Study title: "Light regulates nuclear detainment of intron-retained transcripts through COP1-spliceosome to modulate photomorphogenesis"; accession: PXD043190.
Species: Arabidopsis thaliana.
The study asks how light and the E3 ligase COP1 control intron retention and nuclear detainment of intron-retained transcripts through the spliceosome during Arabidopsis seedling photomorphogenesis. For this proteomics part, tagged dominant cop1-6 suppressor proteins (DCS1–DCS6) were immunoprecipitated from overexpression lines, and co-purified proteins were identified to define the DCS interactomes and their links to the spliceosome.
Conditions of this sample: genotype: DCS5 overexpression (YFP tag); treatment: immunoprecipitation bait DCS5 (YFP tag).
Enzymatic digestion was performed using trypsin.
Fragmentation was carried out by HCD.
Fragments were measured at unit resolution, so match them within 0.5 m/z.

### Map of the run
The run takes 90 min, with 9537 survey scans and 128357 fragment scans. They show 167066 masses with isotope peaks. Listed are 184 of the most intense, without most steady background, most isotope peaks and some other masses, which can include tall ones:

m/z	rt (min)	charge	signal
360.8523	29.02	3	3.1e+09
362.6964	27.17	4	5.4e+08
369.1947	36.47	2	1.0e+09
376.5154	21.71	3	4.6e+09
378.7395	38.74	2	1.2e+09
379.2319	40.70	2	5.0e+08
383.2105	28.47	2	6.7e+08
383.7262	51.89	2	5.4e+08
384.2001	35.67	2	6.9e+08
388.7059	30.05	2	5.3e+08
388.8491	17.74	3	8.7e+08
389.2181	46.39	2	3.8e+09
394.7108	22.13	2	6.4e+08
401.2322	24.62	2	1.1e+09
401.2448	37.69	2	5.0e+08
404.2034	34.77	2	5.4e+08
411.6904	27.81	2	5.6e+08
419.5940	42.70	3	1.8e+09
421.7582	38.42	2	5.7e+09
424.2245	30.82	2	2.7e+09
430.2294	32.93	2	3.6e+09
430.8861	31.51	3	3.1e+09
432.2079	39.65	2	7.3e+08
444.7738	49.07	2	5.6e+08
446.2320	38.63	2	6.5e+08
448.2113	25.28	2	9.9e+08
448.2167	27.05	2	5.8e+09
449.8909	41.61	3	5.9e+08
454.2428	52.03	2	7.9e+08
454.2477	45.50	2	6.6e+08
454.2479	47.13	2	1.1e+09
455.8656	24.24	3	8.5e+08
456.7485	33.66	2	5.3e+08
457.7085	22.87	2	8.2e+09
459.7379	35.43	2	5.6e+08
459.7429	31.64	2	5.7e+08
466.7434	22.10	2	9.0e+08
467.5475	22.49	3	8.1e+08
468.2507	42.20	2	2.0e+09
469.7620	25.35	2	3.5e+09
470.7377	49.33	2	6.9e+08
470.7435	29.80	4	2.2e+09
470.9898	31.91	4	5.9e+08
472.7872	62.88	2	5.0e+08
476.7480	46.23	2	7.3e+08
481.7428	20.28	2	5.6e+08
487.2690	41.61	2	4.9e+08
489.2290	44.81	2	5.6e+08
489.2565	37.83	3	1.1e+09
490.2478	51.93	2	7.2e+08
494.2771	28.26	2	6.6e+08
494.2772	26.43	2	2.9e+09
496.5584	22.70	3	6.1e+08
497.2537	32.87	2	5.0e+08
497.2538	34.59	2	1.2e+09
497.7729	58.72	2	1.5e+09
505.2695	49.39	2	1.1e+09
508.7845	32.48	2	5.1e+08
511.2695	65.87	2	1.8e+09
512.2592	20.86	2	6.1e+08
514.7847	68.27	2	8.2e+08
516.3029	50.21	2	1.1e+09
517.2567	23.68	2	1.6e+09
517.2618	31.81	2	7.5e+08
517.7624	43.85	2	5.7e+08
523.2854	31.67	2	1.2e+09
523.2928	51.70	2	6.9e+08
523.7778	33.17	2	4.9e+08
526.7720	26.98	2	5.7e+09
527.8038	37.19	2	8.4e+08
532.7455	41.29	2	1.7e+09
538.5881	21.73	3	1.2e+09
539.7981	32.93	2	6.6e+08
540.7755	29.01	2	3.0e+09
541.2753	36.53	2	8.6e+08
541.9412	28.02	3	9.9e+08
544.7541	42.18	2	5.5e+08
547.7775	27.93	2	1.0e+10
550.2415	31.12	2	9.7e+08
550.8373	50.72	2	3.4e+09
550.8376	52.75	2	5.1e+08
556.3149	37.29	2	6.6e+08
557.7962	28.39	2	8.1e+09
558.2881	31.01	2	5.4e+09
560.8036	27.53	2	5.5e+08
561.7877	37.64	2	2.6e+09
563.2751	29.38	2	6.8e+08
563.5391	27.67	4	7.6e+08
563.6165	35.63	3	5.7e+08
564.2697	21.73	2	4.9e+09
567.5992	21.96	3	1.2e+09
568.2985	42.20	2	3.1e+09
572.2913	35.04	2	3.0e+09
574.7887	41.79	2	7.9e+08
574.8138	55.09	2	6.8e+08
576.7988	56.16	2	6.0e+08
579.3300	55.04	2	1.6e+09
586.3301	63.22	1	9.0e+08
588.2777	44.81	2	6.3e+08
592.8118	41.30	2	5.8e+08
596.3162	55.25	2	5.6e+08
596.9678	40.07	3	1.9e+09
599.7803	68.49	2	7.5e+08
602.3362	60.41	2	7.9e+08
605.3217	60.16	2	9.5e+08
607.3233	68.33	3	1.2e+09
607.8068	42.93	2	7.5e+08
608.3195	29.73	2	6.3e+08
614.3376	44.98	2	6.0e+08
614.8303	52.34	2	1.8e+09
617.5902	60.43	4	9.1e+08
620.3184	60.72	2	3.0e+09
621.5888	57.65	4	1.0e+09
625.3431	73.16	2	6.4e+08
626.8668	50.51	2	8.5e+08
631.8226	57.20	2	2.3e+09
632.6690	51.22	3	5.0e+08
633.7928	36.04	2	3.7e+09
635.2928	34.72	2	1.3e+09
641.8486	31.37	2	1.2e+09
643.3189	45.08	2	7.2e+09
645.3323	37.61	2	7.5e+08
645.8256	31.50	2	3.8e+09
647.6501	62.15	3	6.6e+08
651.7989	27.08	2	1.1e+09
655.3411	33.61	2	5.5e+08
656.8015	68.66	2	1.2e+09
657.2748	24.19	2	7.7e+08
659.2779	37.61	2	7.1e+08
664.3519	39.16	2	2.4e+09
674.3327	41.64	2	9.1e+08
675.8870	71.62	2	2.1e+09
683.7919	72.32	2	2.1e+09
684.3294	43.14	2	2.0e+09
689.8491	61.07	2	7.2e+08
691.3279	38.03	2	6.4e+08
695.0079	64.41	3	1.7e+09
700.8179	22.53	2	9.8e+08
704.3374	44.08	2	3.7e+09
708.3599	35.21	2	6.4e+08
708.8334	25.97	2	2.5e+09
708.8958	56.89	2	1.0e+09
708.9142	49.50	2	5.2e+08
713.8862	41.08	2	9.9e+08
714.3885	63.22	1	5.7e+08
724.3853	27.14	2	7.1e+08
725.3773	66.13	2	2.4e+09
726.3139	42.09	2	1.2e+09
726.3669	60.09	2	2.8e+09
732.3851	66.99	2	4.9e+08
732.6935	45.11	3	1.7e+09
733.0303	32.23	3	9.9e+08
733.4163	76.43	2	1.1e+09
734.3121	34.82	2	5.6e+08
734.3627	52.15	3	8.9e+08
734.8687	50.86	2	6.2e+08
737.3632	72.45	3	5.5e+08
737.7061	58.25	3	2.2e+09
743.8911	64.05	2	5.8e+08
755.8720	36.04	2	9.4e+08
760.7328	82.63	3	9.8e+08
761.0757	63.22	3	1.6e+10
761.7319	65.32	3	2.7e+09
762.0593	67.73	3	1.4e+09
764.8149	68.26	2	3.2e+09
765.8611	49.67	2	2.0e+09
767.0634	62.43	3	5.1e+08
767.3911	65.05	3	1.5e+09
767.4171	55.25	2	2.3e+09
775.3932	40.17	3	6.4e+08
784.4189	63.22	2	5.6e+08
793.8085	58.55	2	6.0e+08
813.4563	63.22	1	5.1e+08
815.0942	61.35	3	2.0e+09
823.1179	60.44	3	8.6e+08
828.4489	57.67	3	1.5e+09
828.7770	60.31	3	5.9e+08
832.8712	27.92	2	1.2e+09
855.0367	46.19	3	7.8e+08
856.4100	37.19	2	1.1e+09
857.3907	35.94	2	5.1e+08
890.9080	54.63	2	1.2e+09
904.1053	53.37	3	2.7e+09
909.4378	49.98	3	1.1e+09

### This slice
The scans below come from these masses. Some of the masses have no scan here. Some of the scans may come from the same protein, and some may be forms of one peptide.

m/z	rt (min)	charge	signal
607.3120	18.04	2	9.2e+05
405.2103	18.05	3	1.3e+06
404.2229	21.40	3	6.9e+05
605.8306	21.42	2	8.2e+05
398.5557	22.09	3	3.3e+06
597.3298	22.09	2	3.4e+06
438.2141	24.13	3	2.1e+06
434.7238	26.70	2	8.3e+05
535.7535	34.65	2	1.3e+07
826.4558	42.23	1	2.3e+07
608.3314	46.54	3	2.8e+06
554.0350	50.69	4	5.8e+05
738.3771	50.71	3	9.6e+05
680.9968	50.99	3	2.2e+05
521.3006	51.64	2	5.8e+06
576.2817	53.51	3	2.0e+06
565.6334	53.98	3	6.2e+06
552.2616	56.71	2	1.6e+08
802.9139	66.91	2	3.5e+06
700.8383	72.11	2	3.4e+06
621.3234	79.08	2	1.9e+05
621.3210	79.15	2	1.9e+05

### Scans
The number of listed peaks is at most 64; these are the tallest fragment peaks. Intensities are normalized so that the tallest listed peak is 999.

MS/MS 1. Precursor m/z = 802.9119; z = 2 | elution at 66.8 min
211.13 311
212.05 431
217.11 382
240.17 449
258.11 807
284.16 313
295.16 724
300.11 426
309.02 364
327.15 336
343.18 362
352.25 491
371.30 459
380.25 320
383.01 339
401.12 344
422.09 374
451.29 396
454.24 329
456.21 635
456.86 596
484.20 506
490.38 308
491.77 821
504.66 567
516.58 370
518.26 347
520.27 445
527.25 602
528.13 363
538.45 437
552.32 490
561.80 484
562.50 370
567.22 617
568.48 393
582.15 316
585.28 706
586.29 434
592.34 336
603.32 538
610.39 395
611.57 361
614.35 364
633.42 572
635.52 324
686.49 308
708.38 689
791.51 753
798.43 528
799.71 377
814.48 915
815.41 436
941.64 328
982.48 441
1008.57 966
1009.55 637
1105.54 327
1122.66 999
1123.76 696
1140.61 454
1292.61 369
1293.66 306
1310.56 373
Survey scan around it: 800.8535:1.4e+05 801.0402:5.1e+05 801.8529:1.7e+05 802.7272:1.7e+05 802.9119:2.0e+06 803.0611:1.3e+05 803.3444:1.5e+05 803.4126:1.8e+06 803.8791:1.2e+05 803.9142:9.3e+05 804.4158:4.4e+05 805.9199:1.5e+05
Potential peptides:
* IASETTPNPAASIGLY (99%)
Annotated peaks: b8 = 814.48 | y8 = 791.51 | y2 = 295.16 | b6 = 603.32 | y3 = 352.25 | y5 = 552.32 | b12 = 1140.61 | b10 = 982.48 | b8 13C = 815.41 | b4 = 401.12

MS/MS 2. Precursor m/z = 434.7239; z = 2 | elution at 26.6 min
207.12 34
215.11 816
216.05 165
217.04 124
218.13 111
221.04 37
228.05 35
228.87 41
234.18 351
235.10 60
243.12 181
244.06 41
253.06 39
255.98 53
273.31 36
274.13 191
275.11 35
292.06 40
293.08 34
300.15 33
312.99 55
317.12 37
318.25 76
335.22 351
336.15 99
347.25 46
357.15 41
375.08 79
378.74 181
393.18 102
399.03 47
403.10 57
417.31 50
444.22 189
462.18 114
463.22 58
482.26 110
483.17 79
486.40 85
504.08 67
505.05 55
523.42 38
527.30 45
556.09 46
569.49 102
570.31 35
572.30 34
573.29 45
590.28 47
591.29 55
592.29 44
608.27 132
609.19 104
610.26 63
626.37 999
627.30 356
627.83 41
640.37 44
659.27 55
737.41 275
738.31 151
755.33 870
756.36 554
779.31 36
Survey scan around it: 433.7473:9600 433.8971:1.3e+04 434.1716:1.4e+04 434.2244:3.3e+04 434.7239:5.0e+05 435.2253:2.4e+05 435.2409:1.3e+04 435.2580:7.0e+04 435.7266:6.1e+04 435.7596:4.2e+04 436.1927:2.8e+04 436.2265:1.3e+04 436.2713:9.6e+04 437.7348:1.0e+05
Potential peptides:
* IEGSFTSK (99%)
Annotated peaks: y6 = 626.37 | y7 = 755.33 | a2 = 215.11 | y7 13C = 756.36 | y6 13C = 627.30 | y2 = 234.18 | y3 = 335.22 | y7-18 = 737.41 | b2 = 243.12 | y6-18 = 608.27 | y4 = 482.26 | b3 = 300.15

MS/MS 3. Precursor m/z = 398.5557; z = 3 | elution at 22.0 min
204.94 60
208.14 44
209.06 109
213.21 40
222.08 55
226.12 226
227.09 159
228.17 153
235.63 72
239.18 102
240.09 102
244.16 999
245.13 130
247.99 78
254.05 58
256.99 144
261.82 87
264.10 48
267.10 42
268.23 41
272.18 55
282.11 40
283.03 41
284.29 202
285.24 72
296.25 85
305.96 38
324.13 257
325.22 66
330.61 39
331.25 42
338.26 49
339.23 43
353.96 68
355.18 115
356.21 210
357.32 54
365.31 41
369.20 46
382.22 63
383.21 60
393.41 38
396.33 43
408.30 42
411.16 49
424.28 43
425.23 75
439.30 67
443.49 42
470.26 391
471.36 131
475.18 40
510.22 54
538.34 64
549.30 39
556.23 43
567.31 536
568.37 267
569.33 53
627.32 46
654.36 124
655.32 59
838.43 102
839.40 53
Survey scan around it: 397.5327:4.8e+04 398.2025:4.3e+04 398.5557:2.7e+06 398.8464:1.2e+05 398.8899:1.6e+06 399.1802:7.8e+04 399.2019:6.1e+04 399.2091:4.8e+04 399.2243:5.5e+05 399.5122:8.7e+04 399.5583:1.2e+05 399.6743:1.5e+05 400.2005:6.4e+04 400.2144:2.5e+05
Potential peptides:
* VKQPSSPPEPK (99%)
Annotated peaks: y2 = 244.16 | y5 = 567.31 | y4 = 470.26 | y5 13C = 568.37 | y2-18 = 226.12 | b3 = 356.21 | y5^2 = 284.29 | y4 13C = 471.36 | y6 = 654.36 | y3-18 = 355.18 | y8 = 838.43 | b5-18^2 = 261.82 | y6 13C = 655.32 | b3 13C = 357.32 | y8 13C = 839.40 | b3-18 = 338.26 | b6 = 627.32

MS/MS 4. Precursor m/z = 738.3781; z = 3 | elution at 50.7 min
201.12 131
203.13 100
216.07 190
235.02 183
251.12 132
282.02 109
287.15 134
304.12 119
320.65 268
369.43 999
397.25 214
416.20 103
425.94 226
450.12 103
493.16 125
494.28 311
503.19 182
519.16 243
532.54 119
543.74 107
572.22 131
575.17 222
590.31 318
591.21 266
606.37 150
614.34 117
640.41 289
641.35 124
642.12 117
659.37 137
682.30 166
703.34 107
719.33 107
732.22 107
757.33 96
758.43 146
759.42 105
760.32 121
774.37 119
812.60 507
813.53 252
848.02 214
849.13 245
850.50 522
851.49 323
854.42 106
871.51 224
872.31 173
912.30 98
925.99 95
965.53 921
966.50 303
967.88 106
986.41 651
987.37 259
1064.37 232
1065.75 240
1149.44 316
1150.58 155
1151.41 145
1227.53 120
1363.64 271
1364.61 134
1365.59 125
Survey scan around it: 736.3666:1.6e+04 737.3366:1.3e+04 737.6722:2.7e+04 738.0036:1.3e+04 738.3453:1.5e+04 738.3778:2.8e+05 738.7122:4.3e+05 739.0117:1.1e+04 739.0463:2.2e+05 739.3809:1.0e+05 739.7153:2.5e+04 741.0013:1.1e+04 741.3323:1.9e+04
Potential peptides:
* STDSKAPALDYVDIPHSQIR (99%)
Annotated peaks: y6^2 = 369.43 | y8 = 965.53 | b10 = 986.41 | y7 = 850.50 | y14^2 = 812.60 | y7 13C = 851.49 | b6 = 590.31 | b11 = 1149.44 | y8 13C = 966.50 | y5 = 640.41 | b13 = 1363.64 | y5^2 = 320.65 | b10 13C = 987.37 | b5 = 519.16 | y9 = 1064.37 | y7^2 = 425.94 | b9 = 871.51 | b11^2 = 575.17 | y15^2 = 848.02 | y4 = 503.19 | b13^2 = 682.30 | b11 13C = 1150.58 | b8 = 758.43 | a7 = 659.37 | b13 13C = 1364.61 | b6-18 = 572.22 | y5 13C = 641.35 | y10 = 1227.53 | b3 = 304.12 | y10^2 = 614.34 | y6-18 or y12-18^2 = 719.33 | b9-17 = 854.42 | y3 = 416.20 | y16^2 = 912.30

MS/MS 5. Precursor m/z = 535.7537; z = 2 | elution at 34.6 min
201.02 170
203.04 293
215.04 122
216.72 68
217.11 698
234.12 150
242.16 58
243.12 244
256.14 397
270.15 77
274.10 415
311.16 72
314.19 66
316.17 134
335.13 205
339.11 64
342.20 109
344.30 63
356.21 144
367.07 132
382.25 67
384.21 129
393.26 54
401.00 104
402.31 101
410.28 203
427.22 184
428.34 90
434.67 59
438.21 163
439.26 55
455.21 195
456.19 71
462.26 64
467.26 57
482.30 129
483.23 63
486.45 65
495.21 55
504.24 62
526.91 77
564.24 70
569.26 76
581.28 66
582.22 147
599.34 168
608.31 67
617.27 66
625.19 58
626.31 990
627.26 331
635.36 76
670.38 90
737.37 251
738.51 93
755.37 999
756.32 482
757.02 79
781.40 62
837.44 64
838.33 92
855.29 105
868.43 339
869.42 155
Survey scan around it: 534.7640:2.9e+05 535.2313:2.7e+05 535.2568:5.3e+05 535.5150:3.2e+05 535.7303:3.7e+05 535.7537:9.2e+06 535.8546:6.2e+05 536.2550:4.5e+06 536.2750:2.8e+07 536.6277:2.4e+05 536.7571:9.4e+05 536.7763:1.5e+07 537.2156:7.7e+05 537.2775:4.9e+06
Compared with scan 2, this peptide measures about 202.06 Da heavier. Recurring here: that scan's y2, y3, y4, y6 and y7.
Potential peptides:
* SDIEGSFTSK (99%)
Annotated peaks: y7 = 755.37 | y6 = 626.31 | y2-17 = 217.11 | y7 13C = 756.32 | y8 = 868.43 | y6 13C = 627.26 | b2 = 203.04 | y7-18 = 737.37 | y3 = 335.13 | b4-18 = 427.22 | y8 13C = 869.42 | y2 = 234.12 | b3 = 316.17 | y4 = 482.30 | y7-18 13C = 738.51 | prec-18^2 = 526.91 | y5 = 569.26 | y6-18 = 608.31 | b8 = 837.44

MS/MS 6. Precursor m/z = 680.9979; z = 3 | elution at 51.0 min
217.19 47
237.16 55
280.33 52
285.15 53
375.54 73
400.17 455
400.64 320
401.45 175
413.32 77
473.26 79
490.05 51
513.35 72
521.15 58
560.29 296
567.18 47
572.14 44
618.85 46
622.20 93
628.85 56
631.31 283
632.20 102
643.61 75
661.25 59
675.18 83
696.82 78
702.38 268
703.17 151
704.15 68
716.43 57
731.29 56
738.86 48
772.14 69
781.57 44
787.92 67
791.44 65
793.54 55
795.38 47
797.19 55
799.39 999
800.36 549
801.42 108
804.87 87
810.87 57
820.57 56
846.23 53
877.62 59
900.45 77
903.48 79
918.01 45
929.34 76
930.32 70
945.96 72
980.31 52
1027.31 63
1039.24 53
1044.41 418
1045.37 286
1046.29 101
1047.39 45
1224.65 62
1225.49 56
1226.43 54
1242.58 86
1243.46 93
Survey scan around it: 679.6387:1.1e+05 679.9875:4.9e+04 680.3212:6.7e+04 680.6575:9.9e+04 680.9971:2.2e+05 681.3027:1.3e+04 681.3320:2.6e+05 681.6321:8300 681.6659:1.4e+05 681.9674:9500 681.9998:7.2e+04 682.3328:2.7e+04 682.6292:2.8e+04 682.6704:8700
Potential peptides:
* VVGFHMEEDPTPAAANLSR (99%)
Annotated peaks: y8 = 799.39 | y8^2 = 400.17 | b9 = 1044.41 | b7^2 = 400.64 | y5 = 560.29 | b9 13C = 1045.37 | y6 = 631.31 | y7 = 702.38 | y6 13C = 632.20 | b11^2 = 622.20 | b11 = 1242.58 | prec-18^3 = 675.18 | b13-18^2 = 696.82 | y9 = 900.45 | b8 = 929.34

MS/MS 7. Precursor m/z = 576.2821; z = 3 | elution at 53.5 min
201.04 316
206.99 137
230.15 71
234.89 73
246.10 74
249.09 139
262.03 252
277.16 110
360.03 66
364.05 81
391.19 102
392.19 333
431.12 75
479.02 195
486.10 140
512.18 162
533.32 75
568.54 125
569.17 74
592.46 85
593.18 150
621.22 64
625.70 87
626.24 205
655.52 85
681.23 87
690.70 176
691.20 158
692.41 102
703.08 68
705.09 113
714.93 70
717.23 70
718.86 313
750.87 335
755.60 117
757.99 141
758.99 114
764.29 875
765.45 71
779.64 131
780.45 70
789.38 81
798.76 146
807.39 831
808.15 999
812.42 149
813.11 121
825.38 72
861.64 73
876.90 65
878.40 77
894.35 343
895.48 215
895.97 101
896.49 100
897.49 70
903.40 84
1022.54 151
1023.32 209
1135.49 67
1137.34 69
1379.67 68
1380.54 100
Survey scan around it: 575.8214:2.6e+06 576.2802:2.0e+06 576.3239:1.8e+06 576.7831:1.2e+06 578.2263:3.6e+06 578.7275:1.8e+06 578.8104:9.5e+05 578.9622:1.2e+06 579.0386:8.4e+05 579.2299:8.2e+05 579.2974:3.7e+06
Potential peptides:
* LSFEDIKDSTSIEDK (99%)
Annotated peaks: y13^2 = 764.29 | y14^2 = 807.39 | y8 = 894.35 | b2 = 201.04 | y2 = 262.03 | y8 13C = 895.48 | y11^2 = 626.24 | y12^2 = 690.70 | y9^2 = 512.18 | y9 = 1022.54 | b6 = 705.09 | y3 = 391.19 | b5 = 592.46 | b10^2 = 569.17 | y12 = 1379.67 | y10 = 1135.49

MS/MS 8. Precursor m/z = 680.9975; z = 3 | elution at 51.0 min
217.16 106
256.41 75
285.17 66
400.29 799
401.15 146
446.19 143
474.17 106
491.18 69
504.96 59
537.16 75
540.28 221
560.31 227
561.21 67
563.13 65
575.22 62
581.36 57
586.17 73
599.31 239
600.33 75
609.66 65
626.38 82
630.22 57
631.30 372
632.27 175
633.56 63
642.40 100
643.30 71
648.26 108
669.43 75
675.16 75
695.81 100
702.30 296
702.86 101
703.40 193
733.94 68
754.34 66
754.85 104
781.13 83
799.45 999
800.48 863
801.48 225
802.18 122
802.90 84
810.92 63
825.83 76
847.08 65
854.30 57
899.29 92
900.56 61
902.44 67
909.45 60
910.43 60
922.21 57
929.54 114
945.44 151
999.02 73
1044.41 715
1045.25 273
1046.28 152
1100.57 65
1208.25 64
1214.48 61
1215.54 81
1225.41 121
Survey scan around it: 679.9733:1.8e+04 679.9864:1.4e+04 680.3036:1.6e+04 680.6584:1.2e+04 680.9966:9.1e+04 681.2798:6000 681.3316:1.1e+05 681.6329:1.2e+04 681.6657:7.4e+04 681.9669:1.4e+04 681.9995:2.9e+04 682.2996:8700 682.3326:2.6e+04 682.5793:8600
Same precursor as scan 6 and at about the same time. Shared peaks include that scan's b8, b9, y5, y6, y7, y8, y8^2 and y9.
Potential peptides:
* VVGFHMEEDPTPAAANLSR (99%)
Annotated peaks: y8 = 799.45 | y8^2 = 400.29 | b9 = 1044.41 | y6 = 631.30 | y7 = 702.30 | b9 13C = 1045.25 | y5 = 560.31 | b5 = 540.28 | y6 13C = 632.27 | b8 = 929.54 | y18^3 = 648.26 | y5 13C = 561.21 | y15-18^2 = 810.92 | y9 = 900.56 | y17^2 = 922.21

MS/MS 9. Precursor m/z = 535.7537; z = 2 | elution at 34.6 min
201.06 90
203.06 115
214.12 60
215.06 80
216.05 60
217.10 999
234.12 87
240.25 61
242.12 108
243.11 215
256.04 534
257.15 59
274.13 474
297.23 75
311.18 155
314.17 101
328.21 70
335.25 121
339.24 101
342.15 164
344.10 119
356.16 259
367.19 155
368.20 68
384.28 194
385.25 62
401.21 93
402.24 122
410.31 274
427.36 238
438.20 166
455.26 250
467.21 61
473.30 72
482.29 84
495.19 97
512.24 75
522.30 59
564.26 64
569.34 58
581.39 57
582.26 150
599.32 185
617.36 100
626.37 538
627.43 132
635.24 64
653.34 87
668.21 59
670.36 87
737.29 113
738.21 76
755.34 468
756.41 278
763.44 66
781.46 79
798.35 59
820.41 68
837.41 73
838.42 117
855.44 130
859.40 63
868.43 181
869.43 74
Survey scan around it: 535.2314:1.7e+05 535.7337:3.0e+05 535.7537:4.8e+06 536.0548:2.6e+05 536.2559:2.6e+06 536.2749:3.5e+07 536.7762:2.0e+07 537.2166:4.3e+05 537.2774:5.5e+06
Same precursor as scan 5 and at about the same time. Shared peaks include that scan's b8, y2, y3, y4, y5, y6, y7 and y8.
Potential peptides:
* SDIEGSFTSK (99%)
Annotated peaks: y2-17 = 217.10 | y6 = 626.37 | y7 = 755.34 | y7 13C = 756.41 | y8 = 868.43 | y6 13C = 627.43 | y3 = 335.25 | b2 = 203.06 | y2 = 234.12 | y4 = 482.29 | y8 13C = 869.43 | b8 = 837.41 | y5 = 569.34

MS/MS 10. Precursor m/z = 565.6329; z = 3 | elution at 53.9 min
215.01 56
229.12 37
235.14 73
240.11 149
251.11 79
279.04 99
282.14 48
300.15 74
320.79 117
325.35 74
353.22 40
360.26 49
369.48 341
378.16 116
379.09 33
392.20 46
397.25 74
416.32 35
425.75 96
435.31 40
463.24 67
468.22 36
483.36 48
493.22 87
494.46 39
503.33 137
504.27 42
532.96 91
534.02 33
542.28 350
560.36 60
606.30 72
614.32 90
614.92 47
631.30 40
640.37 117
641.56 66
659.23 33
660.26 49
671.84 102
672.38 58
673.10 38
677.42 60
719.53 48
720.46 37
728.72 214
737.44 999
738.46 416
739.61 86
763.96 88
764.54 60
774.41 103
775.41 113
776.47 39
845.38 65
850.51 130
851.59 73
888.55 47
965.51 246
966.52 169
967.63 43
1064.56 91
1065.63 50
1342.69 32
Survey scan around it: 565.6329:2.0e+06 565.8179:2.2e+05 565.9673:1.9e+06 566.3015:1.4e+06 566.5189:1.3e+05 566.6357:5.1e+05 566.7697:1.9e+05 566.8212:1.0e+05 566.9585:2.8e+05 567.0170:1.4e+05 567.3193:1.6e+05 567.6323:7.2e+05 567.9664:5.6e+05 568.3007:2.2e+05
Relative to scan 4, this peptide measures about 518.24 Da lighter. Shared peaks include that scan's y5, y5^2, y6^2, y7, y7^2, y8, y9 and y10^2. Shifted by that mass: scan 4's b8 to 240.11 (b3 here), b9 to 353.22 (b4 here), b10 to 468.22 (b5 here), b11 to 631.30 (b6 here), b13 to 845.38 (b8 here).
Potential peptides:
* APALDYVDIPHSQIR (99%)
Annotated peaks: y6 = 737.44 | y6 13C = 738.46 | y14^3 = 542.28 | y6^2 = 369.48 | y8 = 965.51 | y12^2 = 728.72 | y8 13C = 966.52 | b3 = 240.11 | y4 = 503.33 | y7 = 850.51 | y5^2 = 320.79 | y5 = 640.37 | y11^2 = 671.84 | y7^2 = 425.75 | y9 = 1064.56 | y9^2 = 532.96 | y10^2 = 614.32 | y13^2 = 763.96 | y7 13C = 851.59 | b8 = 845.38 | y9 13C = 1065.63 | y8^2 = 483.36 | y4 13C = 504.27 | b6 = 631.30 | b4 = 353.22 | b5 = 468.22 | y3 = 416.32 | y11 = 1342.69

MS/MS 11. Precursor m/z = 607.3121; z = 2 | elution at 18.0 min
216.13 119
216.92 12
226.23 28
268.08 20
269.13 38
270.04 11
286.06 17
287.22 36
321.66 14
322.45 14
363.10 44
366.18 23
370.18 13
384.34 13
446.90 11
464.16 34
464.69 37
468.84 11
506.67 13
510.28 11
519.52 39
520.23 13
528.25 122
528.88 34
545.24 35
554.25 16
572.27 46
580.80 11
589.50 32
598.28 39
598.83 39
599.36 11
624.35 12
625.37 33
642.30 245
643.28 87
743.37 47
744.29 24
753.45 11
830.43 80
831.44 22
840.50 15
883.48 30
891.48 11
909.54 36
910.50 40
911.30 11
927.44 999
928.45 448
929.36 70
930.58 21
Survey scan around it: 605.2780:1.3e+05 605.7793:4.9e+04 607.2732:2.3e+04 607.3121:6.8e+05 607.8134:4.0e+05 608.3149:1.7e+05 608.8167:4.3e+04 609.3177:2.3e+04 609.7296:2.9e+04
Potential peptides:
* ASKPSTPPTGDR (99%)
Annotated peaks: y9 = 927.44 | y9 13C = 928.45 | y6 = 642.30 | y5-17 or y10^2 = 528.25 | y6 13C = 643.28 | y8 = 830.43 | y7 = 743.37 | b6 = 572.27 | y9-17 = 910.50 | prec-18^2 = 598.28 | b3-18 = 269.13 | y9-18 = 909.54 | b3 = 287.22 | y5 = 545.24 | y9^2 = 464.16 | y6-17 = 625.37 | y7 13C = 744.29 | b4-18 = 366.18 | y8 13C = 831.44 | y9-17 13C = 911.30

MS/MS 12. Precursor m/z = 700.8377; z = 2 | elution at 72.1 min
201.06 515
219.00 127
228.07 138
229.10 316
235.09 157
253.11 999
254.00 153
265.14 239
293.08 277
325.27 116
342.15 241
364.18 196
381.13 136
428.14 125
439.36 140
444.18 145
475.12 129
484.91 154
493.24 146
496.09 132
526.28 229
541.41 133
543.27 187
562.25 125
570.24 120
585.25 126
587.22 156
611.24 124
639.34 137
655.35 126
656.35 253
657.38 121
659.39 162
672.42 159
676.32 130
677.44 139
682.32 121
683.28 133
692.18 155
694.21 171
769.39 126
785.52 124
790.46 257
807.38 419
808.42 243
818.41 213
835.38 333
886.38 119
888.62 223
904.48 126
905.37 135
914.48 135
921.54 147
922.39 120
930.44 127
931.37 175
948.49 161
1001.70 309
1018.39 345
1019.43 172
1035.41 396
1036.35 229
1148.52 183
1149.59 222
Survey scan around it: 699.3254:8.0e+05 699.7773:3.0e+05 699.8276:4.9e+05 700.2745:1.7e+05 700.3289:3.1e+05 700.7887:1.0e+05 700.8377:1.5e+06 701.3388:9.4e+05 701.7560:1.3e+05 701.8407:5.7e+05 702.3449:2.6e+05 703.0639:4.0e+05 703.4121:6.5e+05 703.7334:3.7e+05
Potential peptides:
* SLYESNLNNLFS (99%)
Annotated peaks: y2 = 253.11 | b2 = 201.06 | b7 = 807.38 | b9 = 1035.41 | b9-17 = 1018.39 | b7 13C = 808.42 | b9 13C = 1036.35 | b3 = 364.18 | b10 = 1148.52 | b6 = 694.21 | y2-18 = 235.09 | b8 = 921.54 | b4 = 493.24 | b6-18 = 676.32 | b4-18 = 475.12 | b5-18 = 562.25

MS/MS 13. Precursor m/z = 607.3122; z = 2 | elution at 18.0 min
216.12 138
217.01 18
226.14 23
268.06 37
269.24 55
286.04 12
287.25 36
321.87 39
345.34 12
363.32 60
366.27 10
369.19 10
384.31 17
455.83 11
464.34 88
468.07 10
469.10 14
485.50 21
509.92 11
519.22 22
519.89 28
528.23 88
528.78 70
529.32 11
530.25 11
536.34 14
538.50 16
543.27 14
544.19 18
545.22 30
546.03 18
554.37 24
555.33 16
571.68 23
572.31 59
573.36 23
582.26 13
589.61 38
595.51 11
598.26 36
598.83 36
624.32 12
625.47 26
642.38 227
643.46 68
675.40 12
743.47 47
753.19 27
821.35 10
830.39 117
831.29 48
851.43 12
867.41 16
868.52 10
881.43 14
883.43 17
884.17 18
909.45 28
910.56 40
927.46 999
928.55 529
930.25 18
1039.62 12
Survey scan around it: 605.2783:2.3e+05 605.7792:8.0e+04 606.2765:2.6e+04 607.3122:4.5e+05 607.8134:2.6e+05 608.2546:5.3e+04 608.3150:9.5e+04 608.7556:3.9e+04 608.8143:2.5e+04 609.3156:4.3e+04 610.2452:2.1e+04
Same precursor as scan 11 and at about the same time. The peaks in common include scan 11's b3, b6, y5, y6, y7, y8, y9 and y9^2.
Potential peptides:
* ASKPSTPPTGDR (99%)
Annotated peaks: y9 = 927.46 | y9 13C = 928.55 | y6 = 642.38 | y8 = 830.39 | y5-17 or y10^2 = 528.23 | y9^2 = 464.34 | y6 13C = 643.46 | b6 = 572.31 | b3-18 = 269.24 | y8 13C = 831.29 | y7 = 743.47 | y6^2 = 321.87 | b3 = 287.25 | prec-18^2 = 598.26 | y5 = 545.22 | y9-18 = 909.45 | b6-18 = 554.37 | b6 13C = 573.36

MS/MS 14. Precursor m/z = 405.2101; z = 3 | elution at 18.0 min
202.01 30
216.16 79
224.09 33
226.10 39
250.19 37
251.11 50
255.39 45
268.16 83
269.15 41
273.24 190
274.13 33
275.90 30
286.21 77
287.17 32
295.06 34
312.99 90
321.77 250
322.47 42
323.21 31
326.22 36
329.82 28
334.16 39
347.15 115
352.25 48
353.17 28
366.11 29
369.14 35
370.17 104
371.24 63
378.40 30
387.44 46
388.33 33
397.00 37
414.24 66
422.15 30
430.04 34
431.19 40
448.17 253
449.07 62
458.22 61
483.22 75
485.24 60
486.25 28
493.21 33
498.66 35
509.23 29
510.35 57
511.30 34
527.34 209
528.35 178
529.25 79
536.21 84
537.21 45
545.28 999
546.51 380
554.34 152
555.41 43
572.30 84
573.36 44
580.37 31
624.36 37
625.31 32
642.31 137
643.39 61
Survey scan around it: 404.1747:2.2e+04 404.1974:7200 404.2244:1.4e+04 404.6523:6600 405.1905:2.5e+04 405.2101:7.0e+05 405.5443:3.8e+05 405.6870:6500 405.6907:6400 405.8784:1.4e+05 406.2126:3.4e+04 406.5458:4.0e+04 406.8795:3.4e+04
The same neutral mass as scan 11, at another charge and at about the same time. The peaks in common include that scan's b6, y5 and y6.
Potential peptides:
* ASKPSTPPTGDR (99%)
Annotated peaks: y5 = 545.28 | y4 = 448.17 | y6^2 = 321.77 | y5-18 = 527.34 | y5^2 = 273.24 | y6 = 642.31 | y3 = 347.15 | b6 = 572.30 | y4 13C = 449.07 | y6 13C = 643.39

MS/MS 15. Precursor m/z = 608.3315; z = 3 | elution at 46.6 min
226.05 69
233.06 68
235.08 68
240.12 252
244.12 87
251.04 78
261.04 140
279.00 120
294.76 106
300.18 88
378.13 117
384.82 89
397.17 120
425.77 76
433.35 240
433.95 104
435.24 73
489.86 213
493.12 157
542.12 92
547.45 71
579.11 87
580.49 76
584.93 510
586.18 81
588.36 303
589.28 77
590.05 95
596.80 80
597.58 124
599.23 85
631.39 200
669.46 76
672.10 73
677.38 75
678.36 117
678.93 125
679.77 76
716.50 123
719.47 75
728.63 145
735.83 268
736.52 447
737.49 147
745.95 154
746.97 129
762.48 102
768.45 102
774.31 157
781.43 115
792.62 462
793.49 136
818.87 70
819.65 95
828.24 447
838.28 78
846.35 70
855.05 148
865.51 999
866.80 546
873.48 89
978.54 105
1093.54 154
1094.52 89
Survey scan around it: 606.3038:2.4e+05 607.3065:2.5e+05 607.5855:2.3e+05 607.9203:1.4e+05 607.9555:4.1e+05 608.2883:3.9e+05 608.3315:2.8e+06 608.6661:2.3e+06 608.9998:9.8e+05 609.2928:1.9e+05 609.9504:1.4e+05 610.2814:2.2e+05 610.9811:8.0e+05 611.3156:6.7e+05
Against scan 10, this peptide measures about 128.10 Da heavier. Shared peaks include that scan's b3. Shifted by that mass, divided by the ion's charge: that scan's y5 to 768.45 (y6 here), y5^2 to 384.82 (y6^2 here), y6 to 865.51 (y7 here), y6^2 to 433.35 (y7^2 here), y7 to 978.54 (y8 here).
Potential peptides:
* APALDYVDIPHSQIRK (99%)
Annotated peaks: y7 = 865.51 | y15^3 = 584.93 | y13^2 = 792.62 | y14^2 = 828.24 | y12^2 = 735.83 | b3 = 240.12 | y7^2 = 433.35 | y8^2 = 489.86 | y5 or b6 = 631.39 | y9 = 1093.54 | y11^2 = 678.36 | y8 = 978.54 | y6 = 768.45 | y9 13C = 1094.52 | y6^2 = 384.82 | y11-18^2 = 669.46 | y9^2 = 547.45 | y14-18^2 = 818.87

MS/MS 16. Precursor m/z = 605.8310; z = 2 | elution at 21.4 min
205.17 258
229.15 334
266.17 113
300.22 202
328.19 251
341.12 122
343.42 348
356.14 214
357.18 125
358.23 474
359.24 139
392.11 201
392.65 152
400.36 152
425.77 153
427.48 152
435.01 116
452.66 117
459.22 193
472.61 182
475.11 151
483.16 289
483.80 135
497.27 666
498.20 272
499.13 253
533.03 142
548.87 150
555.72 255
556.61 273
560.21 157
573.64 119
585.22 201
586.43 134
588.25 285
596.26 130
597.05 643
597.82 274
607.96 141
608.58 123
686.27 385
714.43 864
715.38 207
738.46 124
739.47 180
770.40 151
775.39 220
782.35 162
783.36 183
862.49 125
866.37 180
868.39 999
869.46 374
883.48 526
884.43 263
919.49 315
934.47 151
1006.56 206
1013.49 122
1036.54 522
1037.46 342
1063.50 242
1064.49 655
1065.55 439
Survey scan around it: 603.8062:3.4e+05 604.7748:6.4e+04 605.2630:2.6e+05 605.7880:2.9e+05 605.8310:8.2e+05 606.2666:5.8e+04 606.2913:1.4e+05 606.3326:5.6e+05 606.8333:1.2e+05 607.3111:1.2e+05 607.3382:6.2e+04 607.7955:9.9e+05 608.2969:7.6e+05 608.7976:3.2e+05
Potential peptides:
* GGNVTREPGPVK (99%)
Annotated peaks: b9 = 868.39 | b7 = 714.43 | y5 = 497.27 | b11 = 1064.49 | prec-18^2 = 597.05 | y8 = 883.48 | b11 13C = 1065.55 | b9 13C = 869.46 | y3 = 343.42 | b3 = 229.15 | y5 13C = 498.20 | y8 13C = 884.43 | b4 = 328.19 | b7 13C = 715.38 | a4 = 300.22 | b6 = 585.22 | y7 = 782.35 | y4 = 400.36 | y10^2 = 548.87

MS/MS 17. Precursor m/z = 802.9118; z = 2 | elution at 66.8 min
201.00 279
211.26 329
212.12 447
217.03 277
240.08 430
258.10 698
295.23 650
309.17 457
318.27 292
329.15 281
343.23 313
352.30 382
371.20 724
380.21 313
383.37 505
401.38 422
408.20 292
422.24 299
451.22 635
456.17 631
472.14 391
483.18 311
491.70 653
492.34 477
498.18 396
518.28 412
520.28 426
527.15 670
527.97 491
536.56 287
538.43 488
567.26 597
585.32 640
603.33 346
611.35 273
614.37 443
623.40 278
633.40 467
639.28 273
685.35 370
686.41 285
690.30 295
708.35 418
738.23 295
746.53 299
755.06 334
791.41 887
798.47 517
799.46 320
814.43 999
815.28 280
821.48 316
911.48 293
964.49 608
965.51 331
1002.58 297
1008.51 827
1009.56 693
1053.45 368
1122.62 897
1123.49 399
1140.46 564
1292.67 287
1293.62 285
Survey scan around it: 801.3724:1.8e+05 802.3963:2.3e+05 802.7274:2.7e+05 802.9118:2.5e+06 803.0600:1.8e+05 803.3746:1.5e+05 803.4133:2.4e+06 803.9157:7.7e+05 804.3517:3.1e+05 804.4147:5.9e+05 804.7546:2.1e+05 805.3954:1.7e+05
Same precursor as scan 1 and at about the same time. Recurring here: that scan's b4, b6, b8, b12, y2, y3 and y8.
Potential peptides:
* IASETTPNPAASIGLY (99%)
Annotated peaks: b8 = 814.43 | y8 = 791.41 | y2 = 295.23 | b6-18 = 585.32 | b12 = 1140.46 | b4 = 401.38 | y3 = 352.30 | b11 = 1053.45 | b6 = 603.33 | y10 = 1002.58 | b9 = 911.48 | b14-18 = 1292.67 | b8 13C = 815.28 | y6 = 623.40

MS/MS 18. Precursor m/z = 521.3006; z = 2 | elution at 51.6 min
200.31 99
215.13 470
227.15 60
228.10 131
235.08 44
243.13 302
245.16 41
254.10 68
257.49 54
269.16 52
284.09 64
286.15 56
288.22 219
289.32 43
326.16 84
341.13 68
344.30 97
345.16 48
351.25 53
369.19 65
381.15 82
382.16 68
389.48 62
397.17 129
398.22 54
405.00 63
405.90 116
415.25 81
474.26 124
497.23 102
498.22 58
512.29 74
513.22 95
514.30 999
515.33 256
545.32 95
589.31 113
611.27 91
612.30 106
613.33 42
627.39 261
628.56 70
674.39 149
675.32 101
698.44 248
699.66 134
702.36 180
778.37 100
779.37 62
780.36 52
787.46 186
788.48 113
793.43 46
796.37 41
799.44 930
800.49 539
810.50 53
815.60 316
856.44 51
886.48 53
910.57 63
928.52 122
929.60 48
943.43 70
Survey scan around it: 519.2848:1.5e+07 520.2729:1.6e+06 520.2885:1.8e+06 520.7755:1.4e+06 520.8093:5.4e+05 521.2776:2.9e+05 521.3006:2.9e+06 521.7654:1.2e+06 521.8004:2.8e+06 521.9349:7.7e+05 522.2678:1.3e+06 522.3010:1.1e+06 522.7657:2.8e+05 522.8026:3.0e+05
Potential peptides:
* LETAIPELR (99%)
Annotated peaks: y4 = 514.30 | y7 = 799.44 | y7 13C = 800.49 | a2 = 215.13 | b2 = 243.13 | y5 = 627.39 | y4 13C = 515.33 | y6 = 698.44 | y2 = 288.22 | b4-18 = 397.17 | y8 = 928.52 | y4-17 = 497.23 | b3 = 344.30 | b3-18 = 326.16 | b4 = 415.25 | prec-18^2 = 512.29 | y5 13C = 628.56 | y8-18 = 910.57 | y8 13C = 929.60

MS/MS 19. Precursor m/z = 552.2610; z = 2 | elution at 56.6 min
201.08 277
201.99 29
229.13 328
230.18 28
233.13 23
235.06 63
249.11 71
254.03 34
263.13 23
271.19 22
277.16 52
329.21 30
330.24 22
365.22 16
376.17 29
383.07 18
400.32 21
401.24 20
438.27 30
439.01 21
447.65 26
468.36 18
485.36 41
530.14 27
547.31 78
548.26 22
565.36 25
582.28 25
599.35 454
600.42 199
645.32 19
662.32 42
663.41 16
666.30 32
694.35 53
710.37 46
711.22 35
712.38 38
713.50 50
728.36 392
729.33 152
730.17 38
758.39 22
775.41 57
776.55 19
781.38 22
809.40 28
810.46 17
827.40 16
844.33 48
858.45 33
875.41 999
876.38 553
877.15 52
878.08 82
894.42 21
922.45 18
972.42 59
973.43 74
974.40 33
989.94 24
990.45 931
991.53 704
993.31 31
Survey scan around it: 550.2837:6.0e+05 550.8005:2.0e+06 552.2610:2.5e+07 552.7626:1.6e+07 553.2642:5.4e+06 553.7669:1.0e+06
Potential peptides:
* IDFENRFY (99%)
Annotated peaks: y6 = 875.41 | y7 = 990.45 | y7 13C = 991.53 | y6 13C = 876.38 | y4 = 599.35 | y5 = 728.36 | b2 = 229.13 | a2 = 201.08 | y4 13C = 600.42 | y5 13C = 729.33 | y7-17 = 973.43 | y7-18 = 972.42 | b6 = 775.41 | y5-18 = 710.37 | y3 = 485.36 | y6-17 = 858.45 | y7-17 13C = 974.40 | y2 = 329.21 | y6^2 = 438.27 | b3 = 376.17 | y4-17 = 582.28 | b6-17 = 758.39 | b6 13C = 776.55 | b7 = 922.45

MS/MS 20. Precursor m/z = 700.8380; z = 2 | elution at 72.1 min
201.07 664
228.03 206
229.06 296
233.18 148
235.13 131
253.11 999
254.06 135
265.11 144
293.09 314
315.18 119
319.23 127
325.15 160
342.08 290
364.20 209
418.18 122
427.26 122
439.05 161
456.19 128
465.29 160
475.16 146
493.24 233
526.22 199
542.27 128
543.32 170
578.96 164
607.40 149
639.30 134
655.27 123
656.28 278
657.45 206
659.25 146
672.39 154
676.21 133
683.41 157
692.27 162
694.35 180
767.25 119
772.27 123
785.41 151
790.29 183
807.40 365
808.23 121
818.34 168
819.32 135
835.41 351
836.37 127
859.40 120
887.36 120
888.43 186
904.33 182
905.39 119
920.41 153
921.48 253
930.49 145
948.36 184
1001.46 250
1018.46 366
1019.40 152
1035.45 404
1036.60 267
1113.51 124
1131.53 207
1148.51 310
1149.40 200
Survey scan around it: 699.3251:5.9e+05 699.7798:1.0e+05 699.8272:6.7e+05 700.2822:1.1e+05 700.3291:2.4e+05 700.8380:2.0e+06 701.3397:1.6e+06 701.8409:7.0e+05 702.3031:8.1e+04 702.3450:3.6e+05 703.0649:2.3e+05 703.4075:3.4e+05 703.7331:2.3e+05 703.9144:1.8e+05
Same precursor as scan 12 and at about the same time. The peaks in common include that scan's b3, b4, b6, b7, b8, b9, b10 and y2.
Potential peptides:
* SLYESNLNNLFS (99%)
Annotated peaks: y2 = 253.11 | b2 = 201.07 | b9 = 1035.45 | b9-17 = 1018.46 | b7 = 807.40 | b10 = 1148.51 | b9 13C = 1036.60 | b8 = 921.48 | b4 = 493.24 | b3 = 364.20 | b10-17 = 1131.53 | b10 13C = 1149.40 | b6 = 694.35 | a4 = 465.29 | b9-17 13C = 1019.40 | b4-18 = 475.16 | b6-18 = 676.21 | y2-18 = 235.13 | b7 13C = 808.23

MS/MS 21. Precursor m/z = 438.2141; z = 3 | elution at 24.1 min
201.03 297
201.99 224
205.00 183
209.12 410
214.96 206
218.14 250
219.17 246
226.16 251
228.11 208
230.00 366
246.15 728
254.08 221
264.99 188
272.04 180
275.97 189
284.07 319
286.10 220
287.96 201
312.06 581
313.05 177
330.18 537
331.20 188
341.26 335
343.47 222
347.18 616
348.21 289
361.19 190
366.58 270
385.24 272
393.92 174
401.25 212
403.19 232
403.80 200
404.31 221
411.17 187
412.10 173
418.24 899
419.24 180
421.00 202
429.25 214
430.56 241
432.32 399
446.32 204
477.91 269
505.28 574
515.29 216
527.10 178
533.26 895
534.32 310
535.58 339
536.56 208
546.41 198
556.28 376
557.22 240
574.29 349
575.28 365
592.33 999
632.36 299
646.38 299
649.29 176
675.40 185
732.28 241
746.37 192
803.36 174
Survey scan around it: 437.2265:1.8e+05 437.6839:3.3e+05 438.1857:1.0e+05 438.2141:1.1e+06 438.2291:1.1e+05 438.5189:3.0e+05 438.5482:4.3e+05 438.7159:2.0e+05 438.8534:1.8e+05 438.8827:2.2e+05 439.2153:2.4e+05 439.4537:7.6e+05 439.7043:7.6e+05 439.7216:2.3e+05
Potential peptides:
* NKDADHVEWAK (95%)
Annotated peaks: y4 = 533.26 | a3 = 330.18 | prec-18^3 = 432.32 | y9^2 = 535.58 | b6^2 = 341.26 | y4 13C = 534.32 | y5 = 632.36 | y6^2 = 385.24 | b2-17 = 226.16 | y2 = 218.14 | y4-18 = 515.29 | b4 = 429.25 | b4-18 = 411.17

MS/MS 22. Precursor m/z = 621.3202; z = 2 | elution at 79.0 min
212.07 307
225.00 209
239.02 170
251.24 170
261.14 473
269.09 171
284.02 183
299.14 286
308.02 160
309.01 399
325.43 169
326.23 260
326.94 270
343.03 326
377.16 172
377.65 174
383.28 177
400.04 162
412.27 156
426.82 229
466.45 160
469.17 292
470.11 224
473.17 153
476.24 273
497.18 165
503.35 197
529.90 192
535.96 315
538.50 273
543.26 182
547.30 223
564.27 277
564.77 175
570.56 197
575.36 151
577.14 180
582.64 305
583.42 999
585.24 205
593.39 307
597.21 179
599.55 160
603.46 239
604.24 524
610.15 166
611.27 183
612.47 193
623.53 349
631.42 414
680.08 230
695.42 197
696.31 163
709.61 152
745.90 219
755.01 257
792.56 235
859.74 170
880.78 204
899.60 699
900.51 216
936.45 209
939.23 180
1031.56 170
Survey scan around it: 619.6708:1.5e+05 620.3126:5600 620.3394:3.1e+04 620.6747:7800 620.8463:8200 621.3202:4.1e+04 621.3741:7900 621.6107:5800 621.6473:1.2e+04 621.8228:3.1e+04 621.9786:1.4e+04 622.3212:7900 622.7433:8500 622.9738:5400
Potential peptides:
* NPMGFLLEAIH (99%)
Annotated peaks: y8 = 899.60 | b3 = 343.03 | b2 = 212.07 | y5 = 582.64 | y4 = 469.17 | y10^2 or y5-18 = 564.27 | b3-17 = 326.23 | b5 = 547.30 | y8 13C = 900.51 | y6 = 695.42 | prec-18^2 = 612.47 | y2 = 269.09 | b4 = 400.04

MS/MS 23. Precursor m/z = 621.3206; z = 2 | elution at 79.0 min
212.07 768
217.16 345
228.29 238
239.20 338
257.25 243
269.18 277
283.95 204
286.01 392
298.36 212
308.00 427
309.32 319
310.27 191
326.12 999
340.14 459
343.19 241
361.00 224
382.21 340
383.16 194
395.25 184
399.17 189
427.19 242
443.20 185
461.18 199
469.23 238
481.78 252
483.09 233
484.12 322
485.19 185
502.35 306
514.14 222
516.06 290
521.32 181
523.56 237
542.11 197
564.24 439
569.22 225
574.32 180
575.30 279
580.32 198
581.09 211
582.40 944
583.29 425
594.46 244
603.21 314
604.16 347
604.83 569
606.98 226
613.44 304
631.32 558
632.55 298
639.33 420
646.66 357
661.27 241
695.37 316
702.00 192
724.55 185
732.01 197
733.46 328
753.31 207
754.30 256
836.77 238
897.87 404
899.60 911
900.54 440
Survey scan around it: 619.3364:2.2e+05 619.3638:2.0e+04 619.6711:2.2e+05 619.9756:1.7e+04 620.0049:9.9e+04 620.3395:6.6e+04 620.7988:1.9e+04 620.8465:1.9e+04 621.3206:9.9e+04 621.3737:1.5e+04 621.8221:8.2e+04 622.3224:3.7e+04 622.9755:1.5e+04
The same precursor as scan 22 and at about the same time. Recurring here: that scan's b2, b3, y2, y4, y5, y6 and y8.
Potential peptides:
* NPMGFLLEAIH (99%)
Annotated peaks: b3-17 = 326.12 | y5 = 582.40 | y8 = 899.60 | b2 = 212.07 | y3 = 340.14 | y8 13C = 900.54 | y10^2 = 564.24 | y5 13C = 583.29 | b4-18 = 382.21 | y6 = 695.37 | y2 = 269.18 | b3 = 343.19 | y4 = 469.23

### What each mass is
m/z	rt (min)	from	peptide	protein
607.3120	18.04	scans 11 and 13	ASKPSTPPTGDR	At1g54220
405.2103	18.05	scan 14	ASKPSTPPTGDR	At1g54220
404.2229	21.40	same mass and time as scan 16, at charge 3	GGNVTREPGPVK	GLX1
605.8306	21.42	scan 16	GGNVTREPGPVK	GLX1
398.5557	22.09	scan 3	VKQPSSPPEPK	At1g54220
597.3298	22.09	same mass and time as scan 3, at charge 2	VKQPSSPPEPK	At1g54220
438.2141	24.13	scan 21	NKDADHVEWAK	CAP1
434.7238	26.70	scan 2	IEGSFTSK	CRRSP38
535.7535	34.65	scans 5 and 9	SDIEGSFTSK	CRRSP38
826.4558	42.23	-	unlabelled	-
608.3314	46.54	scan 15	APALDYVDIPHSQIRK	At1g54220
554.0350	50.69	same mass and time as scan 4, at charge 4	STDSKAPALDYVDIPHSQIR	At1g54220
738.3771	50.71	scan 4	STDSKAPALDYVDIPHSQIR	At1g54220
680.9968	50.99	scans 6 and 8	VVGFHMEEDPTPAAANLSR	CUL4
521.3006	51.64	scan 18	LETAIPELR	CRRSP38
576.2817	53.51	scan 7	LSFEDIKDSTSIEDK	CUL4
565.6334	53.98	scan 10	APALDYVDIPHSQIR	At1g54220
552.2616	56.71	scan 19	IDFENRFY	CRRSP38
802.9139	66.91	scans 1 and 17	IASETTPNPAASIGLY	MPPalpha1
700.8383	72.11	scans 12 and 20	SLYESNLNNLFS	CRRSP38
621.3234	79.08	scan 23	NPMGFLLEAIH	MPPalpha1
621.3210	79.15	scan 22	NPMGFLLEAIH	MPPalpha1

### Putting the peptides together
- Scans 1, 17, 22 and 23: 2 peptides of Probable mitochondrial-processing peptidase subunit alpha-1, mitochondrial (MPPalpha1, Q9ZU25). These scans cover residues 89-104 and 208-218 of its 503 residues.
- Scans 2, 5, 9, 12, 18, 19 and 20: 5 peptides of Cysteine-rich repeat secretory protein 38 (CRRSP38, Q9LRJ9). These scans cover residues 40-61, 103-111 and 140-147 of its 252 residues.
- Scans 3, 4, 10, 11, 13, 14 and 15: 5 peptides of Dihydrolipoyllysine-residue acetyltransferase component 3 of pyruvate dehydrogenase complex, mitochondrial (At1g54220, Q5M729). These scans cover residues 224-246 and 299-319 of its 539 residues.
- Scans 6, 7 and 8: 2 peptides of Cullin-4 (CUL4, Q8LGH4). These scans cover residues 46-64 and 641-655 of its 792 residues.